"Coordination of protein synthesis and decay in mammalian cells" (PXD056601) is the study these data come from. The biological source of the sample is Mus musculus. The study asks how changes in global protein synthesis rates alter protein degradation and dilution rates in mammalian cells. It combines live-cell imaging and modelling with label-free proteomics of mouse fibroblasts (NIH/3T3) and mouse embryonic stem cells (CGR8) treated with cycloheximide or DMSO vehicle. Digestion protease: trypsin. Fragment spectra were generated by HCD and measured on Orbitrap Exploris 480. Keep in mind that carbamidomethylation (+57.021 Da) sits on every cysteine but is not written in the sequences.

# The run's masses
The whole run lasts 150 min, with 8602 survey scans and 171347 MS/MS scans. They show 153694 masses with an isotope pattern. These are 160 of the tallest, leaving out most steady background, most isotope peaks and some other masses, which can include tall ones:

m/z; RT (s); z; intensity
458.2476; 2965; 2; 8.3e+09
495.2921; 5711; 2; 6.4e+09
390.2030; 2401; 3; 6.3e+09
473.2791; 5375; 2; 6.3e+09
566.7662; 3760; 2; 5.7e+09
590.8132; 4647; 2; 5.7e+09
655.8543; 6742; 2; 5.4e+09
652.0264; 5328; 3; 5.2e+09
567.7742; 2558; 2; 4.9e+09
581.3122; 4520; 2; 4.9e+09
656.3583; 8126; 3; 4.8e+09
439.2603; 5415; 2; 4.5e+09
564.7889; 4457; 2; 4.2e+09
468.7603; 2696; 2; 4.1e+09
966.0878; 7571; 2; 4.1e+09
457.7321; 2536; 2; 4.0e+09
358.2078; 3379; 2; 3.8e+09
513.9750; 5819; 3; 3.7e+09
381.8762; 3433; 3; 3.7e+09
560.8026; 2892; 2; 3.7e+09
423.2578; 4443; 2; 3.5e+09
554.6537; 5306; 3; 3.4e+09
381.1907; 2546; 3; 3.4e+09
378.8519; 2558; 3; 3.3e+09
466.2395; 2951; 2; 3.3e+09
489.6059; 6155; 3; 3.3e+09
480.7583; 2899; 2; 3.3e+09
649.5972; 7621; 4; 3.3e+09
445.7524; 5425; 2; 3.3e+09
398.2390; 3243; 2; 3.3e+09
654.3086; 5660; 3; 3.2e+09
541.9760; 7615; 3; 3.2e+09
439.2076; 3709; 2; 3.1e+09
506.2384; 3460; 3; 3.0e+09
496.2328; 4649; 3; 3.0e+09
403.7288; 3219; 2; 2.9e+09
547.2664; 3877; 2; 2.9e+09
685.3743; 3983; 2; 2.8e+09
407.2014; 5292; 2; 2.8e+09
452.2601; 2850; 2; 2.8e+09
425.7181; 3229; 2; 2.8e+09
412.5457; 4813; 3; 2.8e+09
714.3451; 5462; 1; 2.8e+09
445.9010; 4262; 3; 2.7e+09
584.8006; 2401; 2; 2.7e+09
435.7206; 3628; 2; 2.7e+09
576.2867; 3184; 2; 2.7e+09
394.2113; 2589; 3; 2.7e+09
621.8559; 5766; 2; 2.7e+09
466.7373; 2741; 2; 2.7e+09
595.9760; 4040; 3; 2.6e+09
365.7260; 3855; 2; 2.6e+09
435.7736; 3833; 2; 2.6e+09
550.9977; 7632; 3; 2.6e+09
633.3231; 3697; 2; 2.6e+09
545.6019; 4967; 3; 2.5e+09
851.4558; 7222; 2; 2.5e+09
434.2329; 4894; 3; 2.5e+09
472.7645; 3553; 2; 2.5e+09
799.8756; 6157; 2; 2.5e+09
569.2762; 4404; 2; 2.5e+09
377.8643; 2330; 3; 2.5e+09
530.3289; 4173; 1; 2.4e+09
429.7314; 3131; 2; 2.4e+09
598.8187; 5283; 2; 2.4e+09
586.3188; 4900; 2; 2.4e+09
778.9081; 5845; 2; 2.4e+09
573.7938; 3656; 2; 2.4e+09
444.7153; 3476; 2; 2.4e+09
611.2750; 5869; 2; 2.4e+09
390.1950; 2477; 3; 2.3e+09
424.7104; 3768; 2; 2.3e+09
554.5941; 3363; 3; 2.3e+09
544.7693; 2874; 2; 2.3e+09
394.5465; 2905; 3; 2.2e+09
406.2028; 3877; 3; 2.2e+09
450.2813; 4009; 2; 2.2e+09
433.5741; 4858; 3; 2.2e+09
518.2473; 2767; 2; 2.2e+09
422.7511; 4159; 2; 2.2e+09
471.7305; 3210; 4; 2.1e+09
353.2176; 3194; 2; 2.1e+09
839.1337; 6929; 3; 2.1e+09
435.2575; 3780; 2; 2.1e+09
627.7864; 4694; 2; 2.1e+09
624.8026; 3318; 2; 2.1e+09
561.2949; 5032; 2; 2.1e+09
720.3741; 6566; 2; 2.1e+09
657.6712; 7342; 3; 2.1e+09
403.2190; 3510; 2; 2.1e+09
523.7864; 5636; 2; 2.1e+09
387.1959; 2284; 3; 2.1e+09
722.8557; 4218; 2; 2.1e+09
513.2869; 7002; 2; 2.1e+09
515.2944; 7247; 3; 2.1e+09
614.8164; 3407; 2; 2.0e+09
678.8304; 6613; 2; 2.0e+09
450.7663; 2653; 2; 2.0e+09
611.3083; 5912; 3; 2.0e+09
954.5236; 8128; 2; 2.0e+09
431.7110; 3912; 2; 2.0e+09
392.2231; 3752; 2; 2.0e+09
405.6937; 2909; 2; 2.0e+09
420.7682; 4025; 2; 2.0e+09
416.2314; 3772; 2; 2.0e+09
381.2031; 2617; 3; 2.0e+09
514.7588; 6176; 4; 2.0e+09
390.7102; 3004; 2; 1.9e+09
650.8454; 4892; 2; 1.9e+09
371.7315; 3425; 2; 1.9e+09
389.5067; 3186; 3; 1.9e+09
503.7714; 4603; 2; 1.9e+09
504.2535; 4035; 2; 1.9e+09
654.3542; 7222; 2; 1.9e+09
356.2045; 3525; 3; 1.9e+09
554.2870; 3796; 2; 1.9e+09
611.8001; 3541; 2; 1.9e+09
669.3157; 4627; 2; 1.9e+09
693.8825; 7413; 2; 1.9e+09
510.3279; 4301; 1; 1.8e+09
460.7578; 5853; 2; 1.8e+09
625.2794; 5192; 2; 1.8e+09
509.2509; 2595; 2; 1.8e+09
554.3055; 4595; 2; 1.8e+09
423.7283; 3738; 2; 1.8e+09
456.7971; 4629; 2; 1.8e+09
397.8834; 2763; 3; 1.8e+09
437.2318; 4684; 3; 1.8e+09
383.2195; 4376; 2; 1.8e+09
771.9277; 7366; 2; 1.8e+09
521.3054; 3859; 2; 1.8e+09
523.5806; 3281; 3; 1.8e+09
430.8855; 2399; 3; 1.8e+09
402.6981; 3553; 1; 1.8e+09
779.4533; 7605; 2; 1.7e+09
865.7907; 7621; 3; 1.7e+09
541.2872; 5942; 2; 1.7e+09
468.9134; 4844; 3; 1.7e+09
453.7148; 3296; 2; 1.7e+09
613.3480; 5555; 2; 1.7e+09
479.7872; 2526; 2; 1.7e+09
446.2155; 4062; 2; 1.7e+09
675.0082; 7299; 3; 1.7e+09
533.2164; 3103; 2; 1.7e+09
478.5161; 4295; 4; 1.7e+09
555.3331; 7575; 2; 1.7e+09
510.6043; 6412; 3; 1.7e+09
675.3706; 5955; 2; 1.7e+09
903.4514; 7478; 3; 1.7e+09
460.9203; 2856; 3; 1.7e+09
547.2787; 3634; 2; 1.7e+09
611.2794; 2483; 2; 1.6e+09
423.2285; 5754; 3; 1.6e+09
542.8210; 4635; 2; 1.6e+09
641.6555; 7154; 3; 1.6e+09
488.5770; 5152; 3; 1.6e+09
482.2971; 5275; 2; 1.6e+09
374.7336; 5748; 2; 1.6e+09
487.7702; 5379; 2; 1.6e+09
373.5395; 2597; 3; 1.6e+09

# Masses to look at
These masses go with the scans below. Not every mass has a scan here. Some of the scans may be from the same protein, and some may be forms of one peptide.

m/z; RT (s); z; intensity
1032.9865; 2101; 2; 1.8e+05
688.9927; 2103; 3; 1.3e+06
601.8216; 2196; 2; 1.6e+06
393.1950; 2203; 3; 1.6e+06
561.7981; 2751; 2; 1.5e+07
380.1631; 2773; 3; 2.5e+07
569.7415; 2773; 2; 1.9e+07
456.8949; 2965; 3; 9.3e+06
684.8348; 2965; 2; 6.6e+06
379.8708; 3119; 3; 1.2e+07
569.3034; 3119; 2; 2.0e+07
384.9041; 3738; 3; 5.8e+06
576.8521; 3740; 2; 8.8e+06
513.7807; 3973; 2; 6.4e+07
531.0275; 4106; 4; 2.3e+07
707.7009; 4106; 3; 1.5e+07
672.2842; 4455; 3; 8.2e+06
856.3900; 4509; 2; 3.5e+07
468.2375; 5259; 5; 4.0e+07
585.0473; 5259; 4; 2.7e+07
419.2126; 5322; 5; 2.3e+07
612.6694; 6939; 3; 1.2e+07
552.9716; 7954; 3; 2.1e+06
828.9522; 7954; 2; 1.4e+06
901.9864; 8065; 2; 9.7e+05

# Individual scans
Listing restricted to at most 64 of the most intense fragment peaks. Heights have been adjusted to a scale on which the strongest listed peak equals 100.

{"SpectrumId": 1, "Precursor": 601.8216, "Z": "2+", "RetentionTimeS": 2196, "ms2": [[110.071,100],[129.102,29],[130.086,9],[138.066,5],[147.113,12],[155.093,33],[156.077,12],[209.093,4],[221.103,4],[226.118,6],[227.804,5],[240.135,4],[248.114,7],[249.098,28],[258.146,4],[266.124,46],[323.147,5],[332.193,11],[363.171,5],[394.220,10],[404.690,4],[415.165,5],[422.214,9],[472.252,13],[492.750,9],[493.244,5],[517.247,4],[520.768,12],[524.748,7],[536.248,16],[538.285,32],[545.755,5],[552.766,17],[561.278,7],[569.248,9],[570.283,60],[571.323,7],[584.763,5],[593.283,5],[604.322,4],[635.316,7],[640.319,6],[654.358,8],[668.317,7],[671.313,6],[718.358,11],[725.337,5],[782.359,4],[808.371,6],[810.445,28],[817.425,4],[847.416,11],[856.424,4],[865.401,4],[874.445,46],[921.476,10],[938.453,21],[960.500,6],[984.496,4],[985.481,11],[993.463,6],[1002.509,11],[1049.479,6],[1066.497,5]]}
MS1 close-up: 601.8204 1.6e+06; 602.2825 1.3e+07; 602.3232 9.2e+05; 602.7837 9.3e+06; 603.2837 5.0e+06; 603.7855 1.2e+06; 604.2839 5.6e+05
Likeliest peptide: NKIAAEEQTAK
Probability correct: 0.90
Not ruled out: none
Ion assignments: 129.102 (y1-H2O), 130.086 (y1-NH3), 147.113 (y1), 226.118 (b2-NH3), 493.244 (b9²⁺), 847.416 (y8), 960.500 (y9)

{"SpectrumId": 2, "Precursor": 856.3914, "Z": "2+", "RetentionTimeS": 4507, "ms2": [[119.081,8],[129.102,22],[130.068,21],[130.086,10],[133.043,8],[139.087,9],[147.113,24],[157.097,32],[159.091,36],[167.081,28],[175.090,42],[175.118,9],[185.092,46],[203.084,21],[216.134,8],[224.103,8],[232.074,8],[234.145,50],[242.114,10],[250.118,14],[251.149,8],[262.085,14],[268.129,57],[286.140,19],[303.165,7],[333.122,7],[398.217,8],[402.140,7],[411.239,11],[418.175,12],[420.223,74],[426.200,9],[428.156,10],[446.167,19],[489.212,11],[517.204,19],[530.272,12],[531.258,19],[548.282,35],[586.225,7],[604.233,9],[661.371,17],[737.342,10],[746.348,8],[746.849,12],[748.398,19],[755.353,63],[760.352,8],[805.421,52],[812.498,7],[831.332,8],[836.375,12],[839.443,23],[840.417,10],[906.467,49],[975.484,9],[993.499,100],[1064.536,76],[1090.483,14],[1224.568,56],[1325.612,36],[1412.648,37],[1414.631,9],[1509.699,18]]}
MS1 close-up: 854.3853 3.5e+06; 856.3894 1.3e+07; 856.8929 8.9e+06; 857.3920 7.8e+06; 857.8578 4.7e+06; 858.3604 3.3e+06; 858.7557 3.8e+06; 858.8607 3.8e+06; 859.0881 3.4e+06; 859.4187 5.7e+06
Likeliest peptide: MAPSTCASTGSLQWSK
Probability correct: 0.99
Not ruled out: none
Ion assignments: 129.102 (y1-H2O), 130.086 (y1-NH3), 133.043 (C(cam) immonium), 147.113 (y1), 157.097 (int PS-CO), 159.091 (W immonium), 167.081 (int PS-H2O), 175.090 (a2), 185.092 (int PS), 203.084 (b2), 216.134 (y2-H2O), 232.074 (int CA), 234.145 (y2), 262.085 (int TC), 268.129 (int PST-H2O), 286.140 (int PST), 333.122 (int TCA), 420.223 (y3), 446.167 (int PSTC), 517.204 (int PSTCA), 530.272 (y4-H2O), 531.258 (y4-NH3), 548.282 (y4), 661.371 (y5), 746.348 (y14-H2O²⁺), 746.849 (y14-H2O²⁺ iso1), 748.398 (y6), 755.353 (y14²⁺), 805.421 (y7), 906.467 (y8), 975.484 (y9-H2O), 993.499 (y9), 1064.536 (y10), 1224.568 (y11), 1325.612 (y12), 1412.648 (y13), 1509.699 (y14)

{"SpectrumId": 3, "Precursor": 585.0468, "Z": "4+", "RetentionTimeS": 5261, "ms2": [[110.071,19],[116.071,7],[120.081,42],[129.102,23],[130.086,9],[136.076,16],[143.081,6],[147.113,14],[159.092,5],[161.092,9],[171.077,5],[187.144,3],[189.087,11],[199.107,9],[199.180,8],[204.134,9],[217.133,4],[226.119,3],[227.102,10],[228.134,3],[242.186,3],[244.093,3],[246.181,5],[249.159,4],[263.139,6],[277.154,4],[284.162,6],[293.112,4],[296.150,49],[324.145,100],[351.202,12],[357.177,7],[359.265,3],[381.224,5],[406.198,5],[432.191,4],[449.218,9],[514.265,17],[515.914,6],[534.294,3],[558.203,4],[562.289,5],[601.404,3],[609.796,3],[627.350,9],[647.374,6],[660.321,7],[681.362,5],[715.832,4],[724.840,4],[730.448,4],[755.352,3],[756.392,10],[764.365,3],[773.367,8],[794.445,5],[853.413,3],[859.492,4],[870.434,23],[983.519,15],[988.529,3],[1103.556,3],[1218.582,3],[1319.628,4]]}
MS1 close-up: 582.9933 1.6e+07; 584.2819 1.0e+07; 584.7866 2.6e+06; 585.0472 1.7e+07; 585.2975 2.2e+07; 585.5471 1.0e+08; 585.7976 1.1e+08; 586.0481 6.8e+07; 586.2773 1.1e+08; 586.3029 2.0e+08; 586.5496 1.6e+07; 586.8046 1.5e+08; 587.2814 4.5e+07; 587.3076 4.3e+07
Likeliest peptide: ILPFHSVIYHEDDINYPHK
Probability correct: 0.90
Not ruled out: none
Ion assignments: 110.071 (H immonium), 120.081 (F immonium), 129.102 (y1-H2O), 130.086 (y1-NH3), 136.076 (Y immonium), 147.113 (y1), 199.180 (a2), 296.150 (y7³⁺), 381.224 (y3), 715.832 (y11²⁺), 794.445 (b7), 1103.556 (y18-H2O²⁺)

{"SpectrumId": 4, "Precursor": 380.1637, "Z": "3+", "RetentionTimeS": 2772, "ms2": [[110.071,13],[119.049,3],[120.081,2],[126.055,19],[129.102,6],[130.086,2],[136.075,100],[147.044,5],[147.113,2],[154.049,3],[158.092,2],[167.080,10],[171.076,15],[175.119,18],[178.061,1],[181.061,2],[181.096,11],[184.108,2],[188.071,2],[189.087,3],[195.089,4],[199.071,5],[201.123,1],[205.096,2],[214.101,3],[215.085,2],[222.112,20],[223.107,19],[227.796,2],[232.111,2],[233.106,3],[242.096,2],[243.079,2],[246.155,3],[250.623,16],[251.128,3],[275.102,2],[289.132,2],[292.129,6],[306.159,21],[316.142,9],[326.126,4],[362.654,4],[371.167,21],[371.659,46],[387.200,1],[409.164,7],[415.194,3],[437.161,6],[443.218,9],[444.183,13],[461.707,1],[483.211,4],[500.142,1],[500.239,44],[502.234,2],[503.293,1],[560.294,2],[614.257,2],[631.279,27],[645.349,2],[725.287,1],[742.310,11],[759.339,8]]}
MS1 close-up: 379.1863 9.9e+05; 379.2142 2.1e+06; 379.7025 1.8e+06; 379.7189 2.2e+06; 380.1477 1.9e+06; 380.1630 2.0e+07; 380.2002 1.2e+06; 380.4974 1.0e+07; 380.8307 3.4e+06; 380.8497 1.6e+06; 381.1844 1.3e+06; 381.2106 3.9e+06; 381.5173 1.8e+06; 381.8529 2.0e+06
Likeliest peptide: ESYQMGHMR
Probability correct: 0.99
Not ruled out: none
Ion assignments: 110.071 (H immonium), 136.075 (Y immonium), 158.092 (y1-NH3), 175.119 (y1), 189.087 (a2), 195.089 (int GH), 199.071 (b2-H2O), 222.112 (y3²⁺), 250.623 (y4²⁺), 289.132 (y2-NH3), 292.129 (int YQ), 306.159 (y2), 316.142 (y5²⁺), 326.126 (int MGH), 371.659 (y6-NH3²⁺), 443.218 (y3), 461.707 (y7²⁺), 483.211 (y4-NH3), 500.239 (y4), 614.257 (y5-NH3), 631.279 (y5), 742.310 (y6-NH3), 759.339 (y6)

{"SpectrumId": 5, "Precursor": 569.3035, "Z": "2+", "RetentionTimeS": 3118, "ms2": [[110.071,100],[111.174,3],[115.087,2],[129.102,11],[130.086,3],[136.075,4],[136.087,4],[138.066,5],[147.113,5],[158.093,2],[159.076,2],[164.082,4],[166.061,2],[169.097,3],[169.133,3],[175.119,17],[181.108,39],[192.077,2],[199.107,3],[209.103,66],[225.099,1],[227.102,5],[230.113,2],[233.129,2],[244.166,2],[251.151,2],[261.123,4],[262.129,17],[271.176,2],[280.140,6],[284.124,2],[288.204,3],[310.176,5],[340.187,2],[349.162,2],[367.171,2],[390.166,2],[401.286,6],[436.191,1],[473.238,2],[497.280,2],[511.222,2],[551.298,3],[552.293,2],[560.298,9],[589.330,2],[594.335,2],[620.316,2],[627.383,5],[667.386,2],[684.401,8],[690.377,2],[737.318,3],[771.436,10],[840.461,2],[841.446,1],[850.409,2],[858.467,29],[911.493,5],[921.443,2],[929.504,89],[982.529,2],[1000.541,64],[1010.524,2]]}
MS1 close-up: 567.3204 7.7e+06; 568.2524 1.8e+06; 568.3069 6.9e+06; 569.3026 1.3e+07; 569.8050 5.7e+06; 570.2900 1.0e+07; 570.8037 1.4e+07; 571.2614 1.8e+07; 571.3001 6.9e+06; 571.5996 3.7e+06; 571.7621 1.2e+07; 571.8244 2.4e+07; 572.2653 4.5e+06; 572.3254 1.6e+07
Likeliest peptide: HAASSGPELLR
Probability correct: 0.99
Not ruled out: none
Ion assignments: 110.071 (H immonium), 158.093 (y1-NH3), 159.076 (int AS), 175.119 (y1), 181.108 (a2), 199.107 (int PE-CO), 209.103 (b2), 227.102 (int PE), 230.113 (int AAS), 262.129 (b3-H2O), 271.176 (y2-NH3), 280.140 (b3), 284.124 (int GPE), 288.204 (y2), 340.187 (int PEL), 349.162 (b4-H2O), 367.171 (b4), 401.286 (y3), 436.191 (b5-H2O), 473.238 (b10-H2O²⁺), 511.222 (b6), 560.298 (precursor-H2O²⁺), 627.383 (y5), 684.401 (y6), 737.318 (b8), 771.436 (y7), 840.461 (y8-H2O), 841.446 (y8-NH3), 850.409 (b9), 858.467 (y8), 911.493 (y9-H2O), 929.504 (y9), 982.529 (y10-H2O), 1000.541 (y10)

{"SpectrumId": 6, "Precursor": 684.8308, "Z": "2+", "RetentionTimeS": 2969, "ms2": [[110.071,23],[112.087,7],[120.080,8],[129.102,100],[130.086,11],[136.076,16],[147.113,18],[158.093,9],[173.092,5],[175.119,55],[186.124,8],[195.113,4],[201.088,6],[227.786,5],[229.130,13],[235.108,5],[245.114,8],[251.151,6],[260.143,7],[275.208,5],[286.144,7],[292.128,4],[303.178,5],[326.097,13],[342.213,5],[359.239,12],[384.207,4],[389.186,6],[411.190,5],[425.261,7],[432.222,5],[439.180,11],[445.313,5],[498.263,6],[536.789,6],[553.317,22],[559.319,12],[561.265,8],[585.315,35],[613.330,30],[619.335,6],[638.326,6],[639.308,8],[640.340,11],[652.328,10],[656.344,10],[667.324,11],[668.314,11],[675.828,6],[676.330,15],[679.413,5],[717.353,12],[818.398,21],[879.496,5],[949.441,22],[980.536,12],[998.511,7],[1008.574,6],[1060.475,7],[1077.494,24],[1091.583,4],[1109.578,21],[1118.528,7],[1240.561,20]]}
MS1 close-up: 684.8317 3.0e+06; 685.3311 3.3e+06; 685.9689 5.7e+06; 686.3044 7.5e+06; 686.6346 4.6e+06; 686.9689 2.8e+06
Likeliest peptide: KYQMTGVEEGAR
Probability correct: 0.99
Not ruled out: none
Ion assignments: 112.087 (R-NH3 immonium), 136.076 (Y immonium), 158.093 (y1-NH3), 175.119 (y1), 229.130 (y2-NH3), 303.178 (y3), 432.222 (y4), 561.265 (y5), 675.828 (precursor-H2O²⁺), 717.353 (y7), 818.398 (y8), 949.441 (y9), 1060.475 (y10-NH3), 1077.494 (y10), 1240.561 (y11)
Probable co-eluting peptide: MKETAEAYLGKK (2+), giving 147.113 (y1), 260.143 (b2), 275.208 (y2), 389.186 (b3), 445.313 (y4), 679.413 (y6), 879.496 (y8), 980.536 (y9), 1109.578 (y10)

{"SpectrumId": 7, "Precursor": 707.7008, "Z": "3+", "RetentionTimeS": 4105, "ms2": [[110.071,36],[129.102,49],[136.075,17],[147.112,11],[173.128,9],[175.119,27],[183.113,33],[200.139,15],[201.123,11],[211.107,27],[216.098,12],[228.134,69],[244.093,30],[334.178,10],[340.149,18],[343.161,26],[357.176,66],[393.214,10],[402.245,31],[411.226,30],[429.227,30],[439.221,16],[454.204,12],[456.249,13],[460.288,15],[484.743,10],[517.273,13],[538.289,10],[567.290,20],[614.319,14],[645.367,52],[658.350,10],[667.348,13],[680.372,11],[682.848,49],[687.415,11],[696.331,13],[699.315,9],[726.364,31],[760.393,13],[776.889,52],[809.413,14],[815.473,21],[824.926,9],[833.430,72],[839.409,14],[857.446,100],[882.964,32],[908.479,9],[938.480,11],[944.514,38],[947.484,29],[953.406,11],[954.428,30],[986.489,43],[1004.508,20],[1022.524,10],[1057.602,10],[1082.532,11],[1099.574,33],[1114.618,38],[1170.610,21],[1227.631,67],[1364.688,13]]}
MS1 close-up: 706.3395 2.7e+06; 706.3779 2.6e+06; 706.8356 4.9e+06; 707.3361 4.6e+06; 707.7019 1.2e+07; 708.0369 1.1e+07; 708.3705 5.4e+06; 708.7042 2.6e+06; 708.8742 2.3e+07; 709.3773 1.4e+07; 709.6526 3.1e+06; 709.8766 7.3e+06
Likeliest peptide: LNEVITSHGAIEPDKDNIR
Probability correct: 0.99
Not ruled out: none
Ion assignments: 110.071 (H immonium), 175.119 (y1), 200.139 (a2), 211.107 (b2-NH3), 216.098 (int NE-CO), 228.134 (b2), 244.093 (int NE), 340.149 (b3-NH3), 343.161 (int NEV), 357.176 (b3), 402.245 (y3), 411.226 (int AIEP), 429.227 (y7²⁺), 439.221 (b4-NH3), 456.249 (b4), 484.743 (y8-H2O²⁺), 517.273 (y4), 614.319 (y11²⁺), 645.367 (y5), 682.848 (y12²⁺), 726.364 (y13²⁺), 760.393 (y6), 776.889 (y14²⁺), 833.430 (y15²⁺), 857.446 (y7), 882.964 (y16²⁺), 938.480 (y17-H2O²⁺), 947.484 (y17²⁺), 986.489 (y8), 1004.508 (y18²⁺), 1022.524 (b10), 1099.574 (y9), 1170.610 (y10), 1227.631 (y11), 1364.688 (y12)

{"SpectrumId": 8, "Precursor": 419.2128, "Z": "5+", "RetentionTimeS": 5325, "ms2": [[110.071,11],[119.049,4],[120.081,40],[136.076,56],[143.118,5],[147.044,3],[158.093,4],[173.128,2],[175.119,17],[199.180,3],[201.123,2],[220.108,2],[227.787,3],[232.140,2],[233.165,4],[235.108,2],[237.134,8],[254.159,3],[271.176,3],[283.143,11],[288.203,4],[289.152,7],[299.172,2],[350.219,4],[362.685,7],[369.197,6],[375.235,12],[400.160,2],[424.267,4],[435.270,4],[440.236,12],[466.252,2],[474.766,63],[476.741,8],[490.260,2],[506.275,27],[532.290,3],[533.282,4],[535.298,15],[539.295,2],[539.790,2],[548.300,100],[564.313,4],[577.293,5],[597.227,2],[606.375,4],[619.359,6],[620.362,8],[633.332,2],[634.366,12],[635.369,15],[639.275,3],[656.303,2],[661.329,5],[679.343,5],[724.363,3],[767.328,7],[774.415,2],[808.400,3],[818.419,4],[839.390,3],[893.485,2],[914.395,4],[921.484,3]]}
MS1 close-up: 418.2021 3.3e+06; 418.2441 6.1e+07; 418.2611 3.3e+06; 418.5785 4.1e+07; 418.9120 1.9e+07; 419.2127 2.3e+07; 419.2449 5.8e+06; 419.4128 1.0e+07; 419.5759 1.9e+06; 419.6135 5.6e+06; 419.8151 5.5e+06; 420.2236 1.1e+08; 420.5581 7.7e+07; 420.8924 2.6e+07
Likeliest peptide: AVSHEDQFLLLDFHAHGR
Probability correct: 0.99
Not ruled out: none
Ion assignments: 110.071 (H immonium), 120.081 (F immonium), 143.118 (a2), 158.093 (y1-NH3), 175.119 (y1), 232.140 (y2), 289.152 (y5²⁺), 362.685 (y6²⁺), 369.197 (y3), 400.160 (int DFH), 440.236 (y4), 476.741 (y8²⁺), 533.282 (y9²⁺), 577.293 (y5), 639.275 (b6), 724.363 (y6), 767.328 (b7), 839.390 (y7), 914.395 (b8)
Probable co-eluting peptide: VHIGQVIMSIR (3+), giving 237.134 (b2), 288.203 (y2), 350.219 (b3), 375.235 (y3), 506.275 (y4), 535.298 (b5), 619.359 (y5), 634.366 (b6)

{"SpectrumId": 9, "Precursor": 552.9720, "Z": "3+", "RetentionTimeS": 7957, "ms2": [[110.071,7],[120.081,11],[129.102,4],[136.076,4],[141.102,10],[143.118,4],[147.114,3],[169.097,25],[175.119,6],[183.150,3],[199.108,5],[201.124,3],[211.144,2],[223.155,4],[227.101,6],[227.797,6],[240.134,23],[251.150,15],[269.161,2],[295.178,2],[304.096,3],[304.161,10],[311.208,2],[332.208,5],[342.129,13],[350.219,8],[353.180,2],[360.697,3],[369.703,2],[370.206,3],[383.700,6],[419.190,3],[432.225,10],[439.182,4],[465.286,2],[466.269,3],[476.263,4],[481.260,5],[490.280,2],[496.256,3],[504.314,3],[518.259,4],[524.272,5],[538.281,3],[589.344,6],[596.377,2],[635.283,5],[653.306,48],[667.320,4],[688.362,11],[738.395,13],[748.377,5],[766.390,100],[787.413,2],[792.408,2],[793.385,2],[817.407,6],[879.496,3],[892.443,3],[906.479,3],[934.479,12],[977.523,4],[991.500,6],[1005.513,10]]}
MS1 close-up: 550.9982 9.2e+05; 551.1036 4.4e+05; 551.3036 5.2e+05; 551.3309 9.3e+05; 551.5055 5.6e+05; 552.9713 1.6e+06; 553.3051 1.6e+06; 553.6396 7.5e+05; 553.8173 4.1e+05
Likeliest peptide: QQLLLMLEGLVDER
Probability correct: 0.90
Not ruled out: none
Ion assignments: 175.119 (y1), 304.161 (y2), 353.180 (b3-NH3), 370.206 (b3), 419.190 (y3), 465.286 (b4-H2O), 466.269 (b4-NH3), 518.259 (y4), 596.377 (b5), 688.362 (y6), 817.407 (y7)

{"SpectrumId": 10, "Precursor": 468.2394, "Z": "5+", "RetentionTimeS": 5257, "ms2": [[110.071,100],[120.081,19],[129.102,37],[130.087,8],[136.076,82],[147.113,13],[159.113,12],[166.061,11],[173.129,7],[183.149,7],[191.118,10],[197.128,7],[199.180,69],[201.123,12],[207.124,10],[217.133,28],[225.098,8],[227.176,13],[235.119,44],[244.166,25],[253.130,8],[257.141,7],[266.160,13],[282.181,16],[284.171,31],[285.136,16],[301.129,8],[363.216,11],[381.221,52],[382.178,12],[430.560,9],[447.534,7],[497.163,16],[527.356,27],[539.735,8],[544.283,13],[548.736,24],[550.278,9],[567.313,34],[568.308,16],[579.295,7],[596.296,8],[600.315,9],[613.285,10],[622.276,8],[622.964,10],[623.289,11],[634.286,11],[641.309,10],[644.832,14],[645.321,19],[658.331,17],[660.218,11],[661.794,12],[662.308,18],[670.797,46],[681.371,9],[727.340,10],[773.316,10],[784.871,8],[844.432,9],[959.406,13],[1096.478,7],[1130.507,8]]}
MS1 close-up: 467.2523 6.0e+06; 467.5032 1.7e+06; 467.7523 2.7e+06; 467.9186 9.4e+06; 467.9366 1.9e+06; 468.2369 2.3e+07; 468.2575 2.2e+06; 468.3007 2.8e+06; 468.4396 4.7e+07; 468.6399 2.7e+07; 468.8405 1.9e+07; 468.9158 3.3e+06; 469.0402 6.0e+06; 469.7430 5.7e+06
Likeliest peptide: ILPFHSVIYHEDDINYPHK
Probability correct: 0.99
Not ruled out: none
Ion assignments: 110.071 (H immonium), 120.081 (F immonium), 129.102 (y1-H2O), 130.087 (y1-NH3), 136.076 (Y immonium), 147.113 (y1), 191.118 (y3²⁺), 199.180 (a2), 207.124 (int PH-CO), 225.098 (int HS), 227.176 (b2), 235.119 (int PH), 257.141 (int FH-CO), 266.160 (y2-H2O), 284.171 (y2), 285.136 (int FH), 301.129 (int YH), 363.216 (y3-H2O), 381.221 (y3), 497.163 (int HEDD), 544.283 (y4), 622.964 (y15³⁺), 634.286 (y10²⁺), 641.309 (y5-NH3), 658.331 (y5), 681.371 (int PFHSVI), 1130.507 (y9)

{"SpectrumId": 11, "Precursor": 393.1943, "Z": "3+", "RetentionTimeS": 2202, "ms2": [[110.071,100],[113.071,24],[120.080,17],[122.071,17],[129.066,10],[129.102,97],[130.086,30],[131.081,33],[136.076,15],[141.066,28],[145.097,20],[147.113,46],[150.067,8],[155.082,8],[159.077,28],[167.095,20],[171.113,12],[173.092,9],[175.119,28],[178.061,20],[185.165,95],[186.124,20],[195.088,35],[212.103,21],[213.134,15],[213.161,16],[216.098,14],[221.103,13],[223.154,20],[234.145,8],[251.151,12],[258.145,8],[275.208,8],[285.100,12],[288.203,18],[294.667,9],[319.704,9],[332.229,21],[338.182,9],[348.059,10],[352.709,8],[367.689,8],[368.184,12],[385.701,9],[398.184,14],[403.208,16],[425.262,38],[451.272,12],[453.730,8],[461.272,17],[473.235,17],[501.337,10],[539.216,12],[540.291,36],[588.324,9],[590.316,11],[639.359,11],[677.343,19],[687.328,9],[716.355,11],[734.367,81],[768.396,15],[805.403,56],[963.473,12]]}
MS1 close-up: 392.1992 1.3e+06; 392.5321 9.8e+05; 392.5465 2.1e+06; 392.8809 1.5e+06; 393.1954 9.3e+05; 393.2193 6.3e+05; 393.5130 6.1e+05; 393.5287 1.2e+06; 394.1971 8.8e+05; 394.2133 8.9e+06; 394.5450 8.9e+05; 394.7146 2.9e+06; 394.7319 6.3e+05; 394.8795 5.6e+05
Likeliest peptide: GHSQEVDHLR
Probability correct: 0.99
Not ruled out: none
Ion assignments: 110.071 (H immonium), 167.095 (a2), 175.119 (y1), 195.088 (b2), 213.134 (y3²⁺), 288.203 (y2), 425.262 (y3), 539.216 (b5), 540.291 (y4), 639.359 (y5), 768.396 (y6)
Probable co-eluting peptide: VLGTAGSEEGKK (3+), giving 147.113 (y1), 213.161 (b2), 275.208 (y2), 332.229 (y3), 461.272 (y4), 590.316 (y5), 677.343 (y6), 734.367 (y7), 805.403 (y8), 963.473 (y10)

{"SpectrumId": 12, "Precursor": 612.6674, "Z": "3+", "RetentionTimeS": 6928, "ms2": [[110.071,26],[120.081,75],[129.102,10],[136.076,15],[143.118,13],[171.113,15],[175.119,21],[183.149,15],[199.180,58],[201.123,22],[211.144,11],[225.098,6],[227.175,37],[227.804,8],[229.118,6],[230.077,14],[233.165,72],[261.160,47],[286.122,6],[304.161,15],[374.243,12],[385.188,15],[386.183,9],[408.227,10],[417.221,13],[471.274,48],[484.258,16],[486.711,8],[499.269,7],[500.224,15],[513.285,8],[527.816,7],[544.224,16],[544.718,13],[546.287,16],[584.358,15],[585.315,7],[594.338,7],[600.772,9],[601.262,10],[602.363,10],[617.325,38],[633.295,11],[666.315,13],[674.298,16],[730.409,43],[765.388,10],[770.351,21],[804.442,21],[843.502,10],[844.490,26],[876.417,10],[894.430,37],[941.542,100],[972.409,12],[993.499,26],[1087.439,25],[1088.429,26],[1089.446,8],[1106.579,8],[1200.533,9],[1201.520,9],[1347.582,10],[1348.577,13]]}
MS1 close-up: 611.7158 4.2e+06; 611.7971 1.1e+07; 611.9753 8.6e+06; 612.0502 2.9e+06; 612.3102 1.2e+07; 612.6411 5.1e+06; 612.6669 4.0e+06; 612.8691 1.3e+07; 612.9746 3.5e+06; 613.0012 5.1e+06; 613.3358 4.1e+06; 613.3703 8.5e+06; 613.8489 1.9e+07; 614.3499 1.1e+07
Likeliest peptide: EVPRAPEDVILALEER
Probability correct: 0.99
Not ruled out: none
Ion assignments: 175.119 (y1), 201.123 (a2), 229.118 (b2), 304.161 (y2), 546.287 (y4), 617.325 (y5), 730.409 (y6), 804.442 (y14²⁺), 843.502 (y7), 876.417 (b8-H2O), 894.430 (b8), 993.499 (b9), 1106.579 (b10)
Probable co-eluting peptide: ILFIFIDSDHTDNQR (3+), giving 227.175 (b2), 374.243 (b3), 417.221 (y3), 633.295 (y5), 770.351 (y6), 972.409 (y8), 1087.439 (y9), 1347.582 (y11)

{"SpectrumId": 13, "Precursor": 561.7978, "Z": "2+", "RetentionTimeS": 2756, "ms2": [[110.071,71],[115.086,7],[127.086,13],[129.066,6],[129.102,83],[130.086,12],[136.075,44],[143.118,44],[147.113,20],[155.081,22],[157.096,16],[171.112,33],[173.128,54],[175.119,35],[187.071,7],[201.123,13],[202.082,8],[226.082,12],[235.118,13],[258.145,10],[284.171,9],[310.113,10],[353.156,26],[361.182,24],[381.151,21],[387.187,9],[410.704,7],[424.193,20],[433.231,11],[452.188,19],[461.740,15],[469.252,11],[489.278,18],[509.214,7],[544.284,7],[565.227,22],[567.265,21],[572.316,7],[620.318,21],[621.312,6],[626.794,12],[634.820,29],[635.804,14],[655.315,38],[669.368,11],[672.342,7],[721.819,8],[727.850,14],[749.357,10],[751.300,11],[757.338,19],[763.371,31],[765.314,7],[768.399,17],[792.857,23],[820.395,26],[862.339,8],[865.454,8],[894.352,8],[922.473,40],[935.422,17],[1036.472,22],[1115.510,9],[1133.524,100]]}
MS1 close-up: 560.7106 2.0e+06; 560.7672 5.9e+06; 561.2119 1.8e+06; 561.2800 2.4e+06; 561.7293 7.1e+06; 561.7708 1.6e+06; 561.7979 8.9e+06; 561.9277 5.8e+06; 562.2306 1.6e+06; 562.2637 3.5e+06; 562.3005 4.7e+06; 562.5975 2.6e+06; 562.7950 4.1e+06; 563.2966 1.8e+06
Likeliest peptide: no confident match

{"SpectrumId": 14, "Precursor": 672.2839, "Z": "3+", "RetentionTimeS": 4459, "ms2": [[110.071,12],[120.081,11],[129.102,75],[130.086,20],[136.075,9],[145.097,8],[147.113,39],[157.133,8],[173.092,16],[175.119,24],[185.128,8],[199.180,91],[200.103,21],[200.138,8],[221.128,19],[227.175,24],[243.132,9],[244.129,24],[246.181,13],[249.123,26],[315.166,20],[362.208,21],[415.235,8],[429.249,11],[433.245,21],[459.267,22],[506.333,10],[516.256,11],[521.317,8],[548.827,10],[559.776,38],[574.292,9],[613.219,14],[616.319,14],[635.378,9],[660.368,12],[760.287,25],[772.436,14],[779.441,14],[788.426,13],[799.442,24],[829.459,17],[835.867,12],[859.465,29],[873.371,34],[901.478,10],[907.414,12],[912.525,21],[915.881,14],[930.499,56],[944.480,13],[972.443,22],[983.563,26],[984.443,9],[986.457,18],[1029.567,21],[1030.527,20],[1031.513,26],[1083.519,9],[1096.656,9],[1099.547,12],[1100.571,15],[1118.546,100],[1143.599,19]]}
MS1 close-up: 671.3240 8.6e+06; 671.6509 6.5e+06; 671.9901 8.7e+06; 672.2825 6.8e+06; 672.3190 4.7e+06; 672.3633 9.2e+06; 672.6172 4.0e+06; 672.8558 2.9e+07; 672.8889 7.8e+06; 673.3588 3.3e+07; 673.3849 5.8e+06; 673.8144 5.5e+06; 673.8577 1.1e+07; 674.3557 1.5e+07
Likeliest peptide: SPCYIDRDCDLDVACR
Probability correct: 0.60
Not ruled out: other (confidence 0.40)
Ion assignments: 136.075 (Y immonium), 175.119 (y1), 835.867 (y13²⁺), 915.881 (y14²⁺)
Probable co-eluting peptide: LISSDGHEFIVK (2+), giving 147.113 (y1), 227.175 (b2), 246.181 (y2), 506.333 (y4), 635.378 (y5), 772.436 (y6), 829.459 (y7), 944.480 (y8), 986.457 (b9), 1031.513 (y9), 1099.547 (b10), 1118.546 (y10)

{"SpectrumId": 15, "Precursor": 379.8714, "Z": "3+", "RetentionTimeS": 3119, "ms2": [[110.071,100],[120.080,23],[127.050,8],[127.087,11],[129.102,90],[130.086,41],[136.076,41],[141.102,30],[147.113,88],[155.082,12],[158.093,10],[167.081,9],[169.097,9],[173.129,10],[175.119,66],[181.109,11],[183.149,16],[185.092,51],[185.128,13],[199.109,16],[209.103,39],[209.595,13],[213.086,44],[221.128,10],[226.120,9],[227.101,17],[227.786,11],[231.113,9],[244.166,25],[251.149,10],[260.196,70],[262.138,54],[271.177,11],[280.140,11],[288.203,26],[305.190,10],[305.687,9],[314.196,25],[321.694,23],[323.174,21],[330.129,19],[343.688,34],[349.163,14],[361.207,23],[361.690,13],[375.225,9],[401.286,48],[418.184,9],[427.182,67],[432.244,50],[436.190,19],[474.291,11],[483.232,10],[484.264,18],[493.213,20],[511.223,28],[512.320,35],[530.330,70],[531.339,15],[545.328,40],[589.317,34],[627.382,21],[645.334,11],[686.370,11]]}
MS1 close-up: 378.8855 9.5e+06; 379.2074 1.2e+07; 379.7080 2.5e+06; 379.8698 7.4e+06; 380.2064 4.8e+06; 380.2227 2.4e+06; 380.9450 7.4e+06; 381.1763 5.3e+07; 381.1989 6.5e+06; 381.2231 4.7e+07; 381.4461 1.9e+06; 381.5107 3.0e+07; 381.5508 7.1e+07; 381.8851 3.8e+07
The same neutral mass as scan 5, in a different charge state and at about the same time. Shared peaks include scan 5's b2, b3, b6, y1, y2, y3 and y5.
Likeliest peptide: HAASSGPELLR
Probability correct: 0.99
Not ruled out: none
Ion assignments: 110.071 (H immonium), 158.093 (y1-NH3), 175.119 (y1), 181.109 (a2), 209.103 (b2), 271.177 (y2-NH3), 280.140 (b3), 288.203 (y2), 305.190 (y5-H2O²⁺), 314.196 (y5²⁺), 349.163 (b4-H2O), 401.286 (y3), 436.190 (b5-H2O), 483.232 (a6), 493.213 (b6-H2O), 511.223 (b6), 512.320 (y4-H2O), 530.330 (y4), 627.382 (y5)

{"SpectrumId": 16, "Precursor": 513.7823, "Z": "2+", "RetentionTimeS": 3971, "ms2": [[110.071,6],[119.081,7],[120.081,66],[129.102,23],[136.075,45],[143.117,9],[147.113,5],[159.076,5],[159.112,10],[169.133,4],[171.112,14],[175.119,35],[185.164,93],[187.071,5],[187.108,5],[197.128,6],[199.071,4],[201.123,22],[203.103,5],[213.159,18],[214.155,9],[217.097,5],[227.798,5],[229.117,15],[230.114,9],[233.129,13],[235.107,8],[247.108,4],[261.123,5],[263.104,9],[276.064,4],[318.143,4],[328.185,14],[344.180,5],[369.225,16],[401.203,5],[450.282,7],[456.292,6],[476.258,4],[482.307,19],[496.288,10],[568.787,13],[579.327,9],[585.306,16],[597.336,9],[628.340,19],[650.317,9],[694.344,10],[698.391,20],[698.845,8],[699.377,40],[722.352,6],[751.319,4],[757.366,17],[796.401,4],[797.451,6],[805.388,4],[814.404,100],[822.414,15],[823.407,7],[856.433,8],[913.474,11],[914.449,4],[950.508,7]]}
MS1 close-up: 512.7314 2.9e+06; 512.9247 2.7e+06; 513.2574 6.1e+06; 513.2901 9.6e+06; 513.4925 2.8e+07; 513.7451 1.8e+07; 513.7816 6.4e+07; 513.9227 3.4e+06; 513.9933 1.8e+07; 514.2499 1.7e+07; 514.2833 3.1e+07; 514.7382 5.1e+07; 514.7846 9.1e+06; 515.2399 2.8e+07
Likeliest peptide: LVDADGPLAR
Probability correct: 0.99
Not ruled out: none
Ion assignments: 175.119 (y1), 185.164 (a2), 213.159 (b2), 328.185 (b3), 456.292 (y4), 496.288 (y5-NH3), 628.340 (y6), 650.317 (b7-H2O), 699.377 (y7), 814.404 (y8), 913.474 (y9)

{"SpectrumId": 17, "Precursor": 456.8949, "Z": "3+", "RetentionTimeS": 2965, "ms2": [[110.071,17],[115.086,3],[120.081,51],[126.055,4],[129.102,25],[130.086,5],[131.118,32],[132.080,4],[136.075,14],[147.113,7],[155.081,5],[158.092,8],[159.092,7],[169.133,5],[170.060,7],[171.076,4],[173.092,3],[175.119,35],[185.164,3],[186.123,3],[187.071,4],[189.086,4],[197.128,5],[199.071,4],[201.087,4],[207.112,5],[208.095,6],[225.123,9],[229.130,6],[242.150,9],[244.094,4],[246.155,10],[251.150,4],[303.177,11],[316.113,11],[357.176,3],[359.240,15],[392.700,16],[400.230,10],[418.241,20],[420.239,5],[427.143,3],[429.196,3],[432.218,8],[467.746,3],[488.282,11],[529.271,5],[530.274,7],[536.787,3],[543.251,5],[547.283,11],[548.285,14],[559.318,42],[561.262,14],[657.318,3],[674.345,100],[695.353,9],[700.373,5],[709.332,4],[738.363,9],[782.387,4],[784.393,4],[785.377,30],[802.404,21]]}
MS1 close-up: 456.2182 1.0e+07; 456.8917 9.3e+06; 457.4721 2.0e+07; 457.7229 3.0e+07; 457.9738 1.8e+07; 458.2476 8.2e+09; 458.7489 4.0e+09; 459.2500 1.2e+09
Same neutral mass as scan 6, at another charge and at about the same time. Shared peaks include scan 6's y1, y3, y4 and y5.
Likeliest peptide: KYQMTGVEEGAR
Probability correct: 0.90
Not ruled out: none
Ion assignments: 136.075 (Y immonium), 158.092 (y1-NH3), 175.119 (y1), 229.130 (y2-NH3), 246.155 (y2), 303.177 (y3), 432.218 (y4), 543.251 (y5-H2O), 561.262 (y5), 709.332 (b6)

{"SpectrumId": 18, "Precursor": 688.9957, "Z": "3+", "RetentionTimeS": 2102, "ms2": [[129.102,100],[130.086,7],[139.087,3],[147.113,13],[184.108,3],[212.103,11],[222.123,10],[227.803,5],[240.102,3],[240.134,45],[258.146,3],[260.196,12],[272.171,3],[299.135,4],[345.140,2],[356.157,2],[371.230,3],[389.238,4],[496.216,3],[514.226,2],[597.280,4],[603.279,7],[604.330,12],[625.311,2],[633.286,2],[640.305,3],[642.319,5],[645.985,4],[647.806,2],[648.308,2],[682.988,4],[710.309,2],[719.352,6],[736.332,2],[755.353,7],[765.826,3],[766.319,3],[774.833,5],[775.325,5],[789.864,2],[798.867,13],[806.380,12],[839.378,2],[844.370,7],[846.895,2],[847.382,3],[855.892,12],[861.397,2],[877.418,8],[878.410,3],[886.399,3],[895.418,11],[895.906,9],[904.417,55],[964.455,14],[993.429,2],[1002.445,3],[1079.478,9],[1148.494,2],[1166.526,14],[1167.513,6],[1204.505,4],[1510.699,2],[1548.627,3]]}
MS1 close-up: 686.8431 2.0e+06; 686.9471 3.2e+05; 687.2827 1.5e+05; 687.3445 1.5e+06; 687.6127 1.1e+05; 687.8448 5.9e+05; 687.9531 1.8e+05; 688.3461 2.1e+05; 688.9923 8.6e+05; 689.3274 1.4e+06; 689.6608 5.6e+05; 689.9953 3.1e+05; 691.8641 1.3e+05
Likeliest peptide: EKPNSGGTKSDSASDSQEIK
Probability correct: 0.99
Not ruled out: none
Ion assignments: 129.102 (y1-H2O), 130.086 (y1-NH3), 147.113 (y1), 184.108 (int PN-CO), 212.103 (int PN), 240.134 (b2-H2O), 258.146 (b2), 260.196 (y2), 299.135 (int PNS), 345.140 (int SQE), 356.157 (int PNSG), 371.230 (y3-H2O), 389.238 (y3), 514.226 (int PNSGGT), 603.279 (y18³⁺), 604.330 (y5), 647.806 (y12²⁺), 648.308 (y12²⁺ iso1), 682.988 (precursor-H2O³⁺), 719.352 (y6), 755.353 (y15²⁺), 765.826 (b16-H2O²⁺), 766.319 (b16-NH3²⁺), 774.833 (b16²⁺), 789.864 (y16-H2O²⁺), 798.867 (y16²⁺), 806.380 (y7), 846.895 (y17-H2O²⁺), 847.382 (y17-NH3²⁺), 855.892 (y17²⁺), 877.418 (y8), 895.418 (y18-H2O²⁺), 895.906 (y18-NH3²⁺), 904.417 (y18²⁺), 964.455 (y9), 1079.478 (y10), 1148.494 (y11-H2O), 1166.526 (y11)

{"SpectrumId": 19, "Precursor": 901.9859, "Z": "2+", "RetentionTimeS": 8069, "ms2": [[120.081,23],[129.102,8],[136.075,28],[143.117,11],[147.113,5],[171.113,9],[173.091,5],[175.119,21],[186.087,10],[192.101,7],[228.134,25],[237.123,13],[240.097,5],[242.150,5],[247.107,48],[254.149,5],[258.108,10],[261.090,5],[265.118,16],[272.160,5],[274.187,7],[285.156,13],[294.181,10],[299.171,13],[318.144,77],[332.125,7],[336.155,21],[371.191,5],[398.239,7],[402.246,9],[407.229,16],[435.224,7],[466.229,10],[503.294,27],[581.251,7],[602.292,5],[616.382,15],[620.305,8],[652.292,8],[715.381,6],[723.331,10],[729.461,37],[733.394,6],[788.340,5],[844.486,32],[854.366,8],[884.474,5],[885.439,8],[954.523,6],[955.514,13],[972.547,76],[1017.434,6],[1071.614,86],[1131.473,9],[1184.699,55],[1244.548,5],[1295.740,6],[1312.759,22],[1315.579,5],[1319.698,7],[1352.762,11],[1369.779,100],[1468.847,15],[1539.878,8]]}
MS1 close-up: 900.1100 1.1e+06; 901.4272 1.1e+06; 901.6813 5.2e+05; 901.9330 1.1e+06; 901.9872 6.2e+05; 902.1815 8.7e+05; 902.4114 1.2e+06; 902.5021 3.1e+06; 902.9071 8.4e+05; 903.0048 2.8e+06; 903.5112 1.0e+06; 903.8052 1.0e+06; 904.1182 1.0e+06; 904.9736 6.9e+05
Likeliest peptide: EQLIQELQELLQYR
Probability correct: 0.50
Not ruled out: KEVTGSIQLCRDAGIR (confidence 0.10); other (confidence 0.40)
Different peptides fit this precursor.
Ion assignments for the leading candidate: 136.075 (Y immonium), 175.119 (y1), 240.097 (b2-H2O), 258.108 (b2), 371.191 (b3), 1319.698 (y10)
Probable co-eluting peptide: YTAVGQLVQDLLTQVR (2+), giving 265.118 (b2), 274.187 (y2), 336.155 (b3), 402.246 (y3), 435.224 (b4), 503.294 (y4), 616.382 (y5), 620.305 (b6), 729.461 (y6), 844.486 (y7), 972.547 (y8), 1071.614 (y9), 1184.699 (y10), 1312.759 (y11), 1369.779 (y12), 1468.847 (y13), 1539.878 (y14)

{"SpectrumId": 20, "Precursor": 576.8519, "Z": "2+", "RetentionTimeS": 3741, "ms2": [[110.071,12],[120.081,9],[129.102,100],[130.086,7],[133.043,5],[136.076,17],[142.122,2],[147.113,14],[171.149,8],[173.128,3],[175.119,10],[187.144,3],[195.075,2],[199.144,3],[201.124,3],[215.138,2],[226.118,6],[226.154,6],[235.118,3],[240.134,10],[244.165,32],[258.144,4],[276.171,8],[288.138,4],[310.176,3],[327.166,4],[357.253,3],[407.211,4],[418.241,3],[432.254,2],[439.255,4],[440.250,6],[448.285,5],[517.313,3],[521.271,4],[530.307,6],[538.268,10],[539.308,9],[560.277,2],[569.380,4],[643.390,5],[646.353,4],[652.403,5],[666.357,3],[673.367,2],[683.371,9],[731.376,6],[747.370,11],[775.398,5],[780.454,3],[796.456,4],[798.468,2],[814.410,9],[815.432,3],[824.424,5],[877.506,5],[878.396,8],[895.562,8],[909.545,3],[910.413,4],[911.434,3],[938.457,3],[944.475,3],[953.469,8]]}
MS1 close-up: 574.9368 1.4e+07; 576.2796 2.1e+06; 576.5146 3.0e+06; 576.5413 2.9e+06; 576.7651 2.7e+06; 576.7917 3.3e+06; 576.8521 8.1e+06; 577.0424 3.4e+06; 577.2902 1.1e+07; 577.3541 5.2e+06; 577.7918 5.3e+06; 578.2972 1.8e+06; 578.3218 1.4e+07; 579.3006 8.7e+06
Likeliest peptide: KEPQTLVIPK
Probability correct: 0.90
Not ruled out: none
Ion assignments: 129.102 (y1-H2O), 130.086 (y1-NH3), 147.113 (y1), 226.154 (y2-H2O), 240.134 (b2-H2O), 244.165 (y2), 258.144 (b2), 357.253 (y3), 448.285 (y8²⁺), 796.456 (b7), 895.562 (y8), 909.545 (b8)

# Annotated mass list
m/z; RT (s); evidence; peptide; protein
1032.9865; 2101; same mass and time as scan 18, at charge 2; EKPNSGGTKSDSASDSQEIK; Nmt2
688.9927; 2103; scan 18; EKPNSGGTKSDSASDSQEIK; Nmt2
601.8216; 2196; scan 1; NKIAAEEQTAK; Prkrip1
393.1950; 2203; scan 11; GHSQEVDHLR; Pde4dip
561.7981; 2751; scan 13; unknown; -
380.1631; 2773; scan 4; ESYQMGHMR; Adam10
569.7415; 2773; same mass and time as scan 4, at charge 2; ESYQMGHMR; Adam10
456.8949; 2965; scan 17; KYQMTGVEEGAR; Adam10
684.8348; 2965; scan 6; KYQMTGVEEGAR; Adam10
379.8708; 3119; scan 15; HAASSGPELLR; Adam10
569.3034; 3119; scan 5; HAASSGPELLR; Adam10
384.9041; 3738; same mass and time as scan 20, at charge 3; KEPQTLVIPK; Prkrip1
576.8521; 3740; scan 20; KEPQTLVIPK; Prkrip1
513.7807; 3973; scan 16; LVDADGPLAR; Adam10
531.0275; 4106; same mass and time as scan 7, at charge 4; LNEVITSHGAIEPDKDNIR; Nmt2
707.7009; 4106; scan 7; LNEVITSHGAIEPDKDNIR; Nmt2
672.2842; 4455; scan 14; SPCYIDRDCDLDVACR (uncertain); Aldh3a2, if the peptide is right
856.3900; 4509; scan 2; MAPSTCASTGSLQWSK; Adam10
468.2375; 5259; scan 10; ILPFHSVIYHEDDINYPHK; Adam10
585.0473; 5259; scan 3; ILPFHSVIYHEDDINYPHK; Adam10
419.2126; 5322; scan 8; AVSHEDQFLLLDFHAHGR; Adam10
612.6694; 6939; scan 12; EVPRAPEDVILALEER; Mettl16
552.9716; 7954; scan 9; QQLLLMLEGLVDER; Pde4dip
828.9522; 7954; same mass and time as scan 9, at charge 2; QQLLLMLEGLVDER; Pde4dip
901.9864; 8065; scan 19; EQLIQELQELLQYR (only a guess); Pde4dip, if the peptide is right

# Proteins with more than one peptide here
- Scans 1 and 20: 2 peptides of PRKR-interacting protein 1 (Prkrip1, Q9CWV6). These scans cover residues 16-25 and 116-126 of its 186 residues.
- Scans 2, 3, 4, 5, 6, 8, 10, 15, 16 and 17: 7 peptides of Disintegrin and metalloproteinase domain-containing protein 10 (Adam10, O35598). These scans cover residues 52-69, 148-166, 184-195, 201-211, 603-618, 648-657 and 740-748 of its 749 residues.
- Scans 7 and 18: 2 peptides of Glycylpeptide N-tetradecanoyltransferase 2 (Nmt2, O70311). These scans cover residues 57-76 and 161-179 of its 529 residues.
- Scans 9 and 11: 2 peptides of Myomegalin (Pde4dip, Q80YT7). These scans cover residues 859-872 and 1853-1862 of its 2224 residues. Scan 19 may belong here too.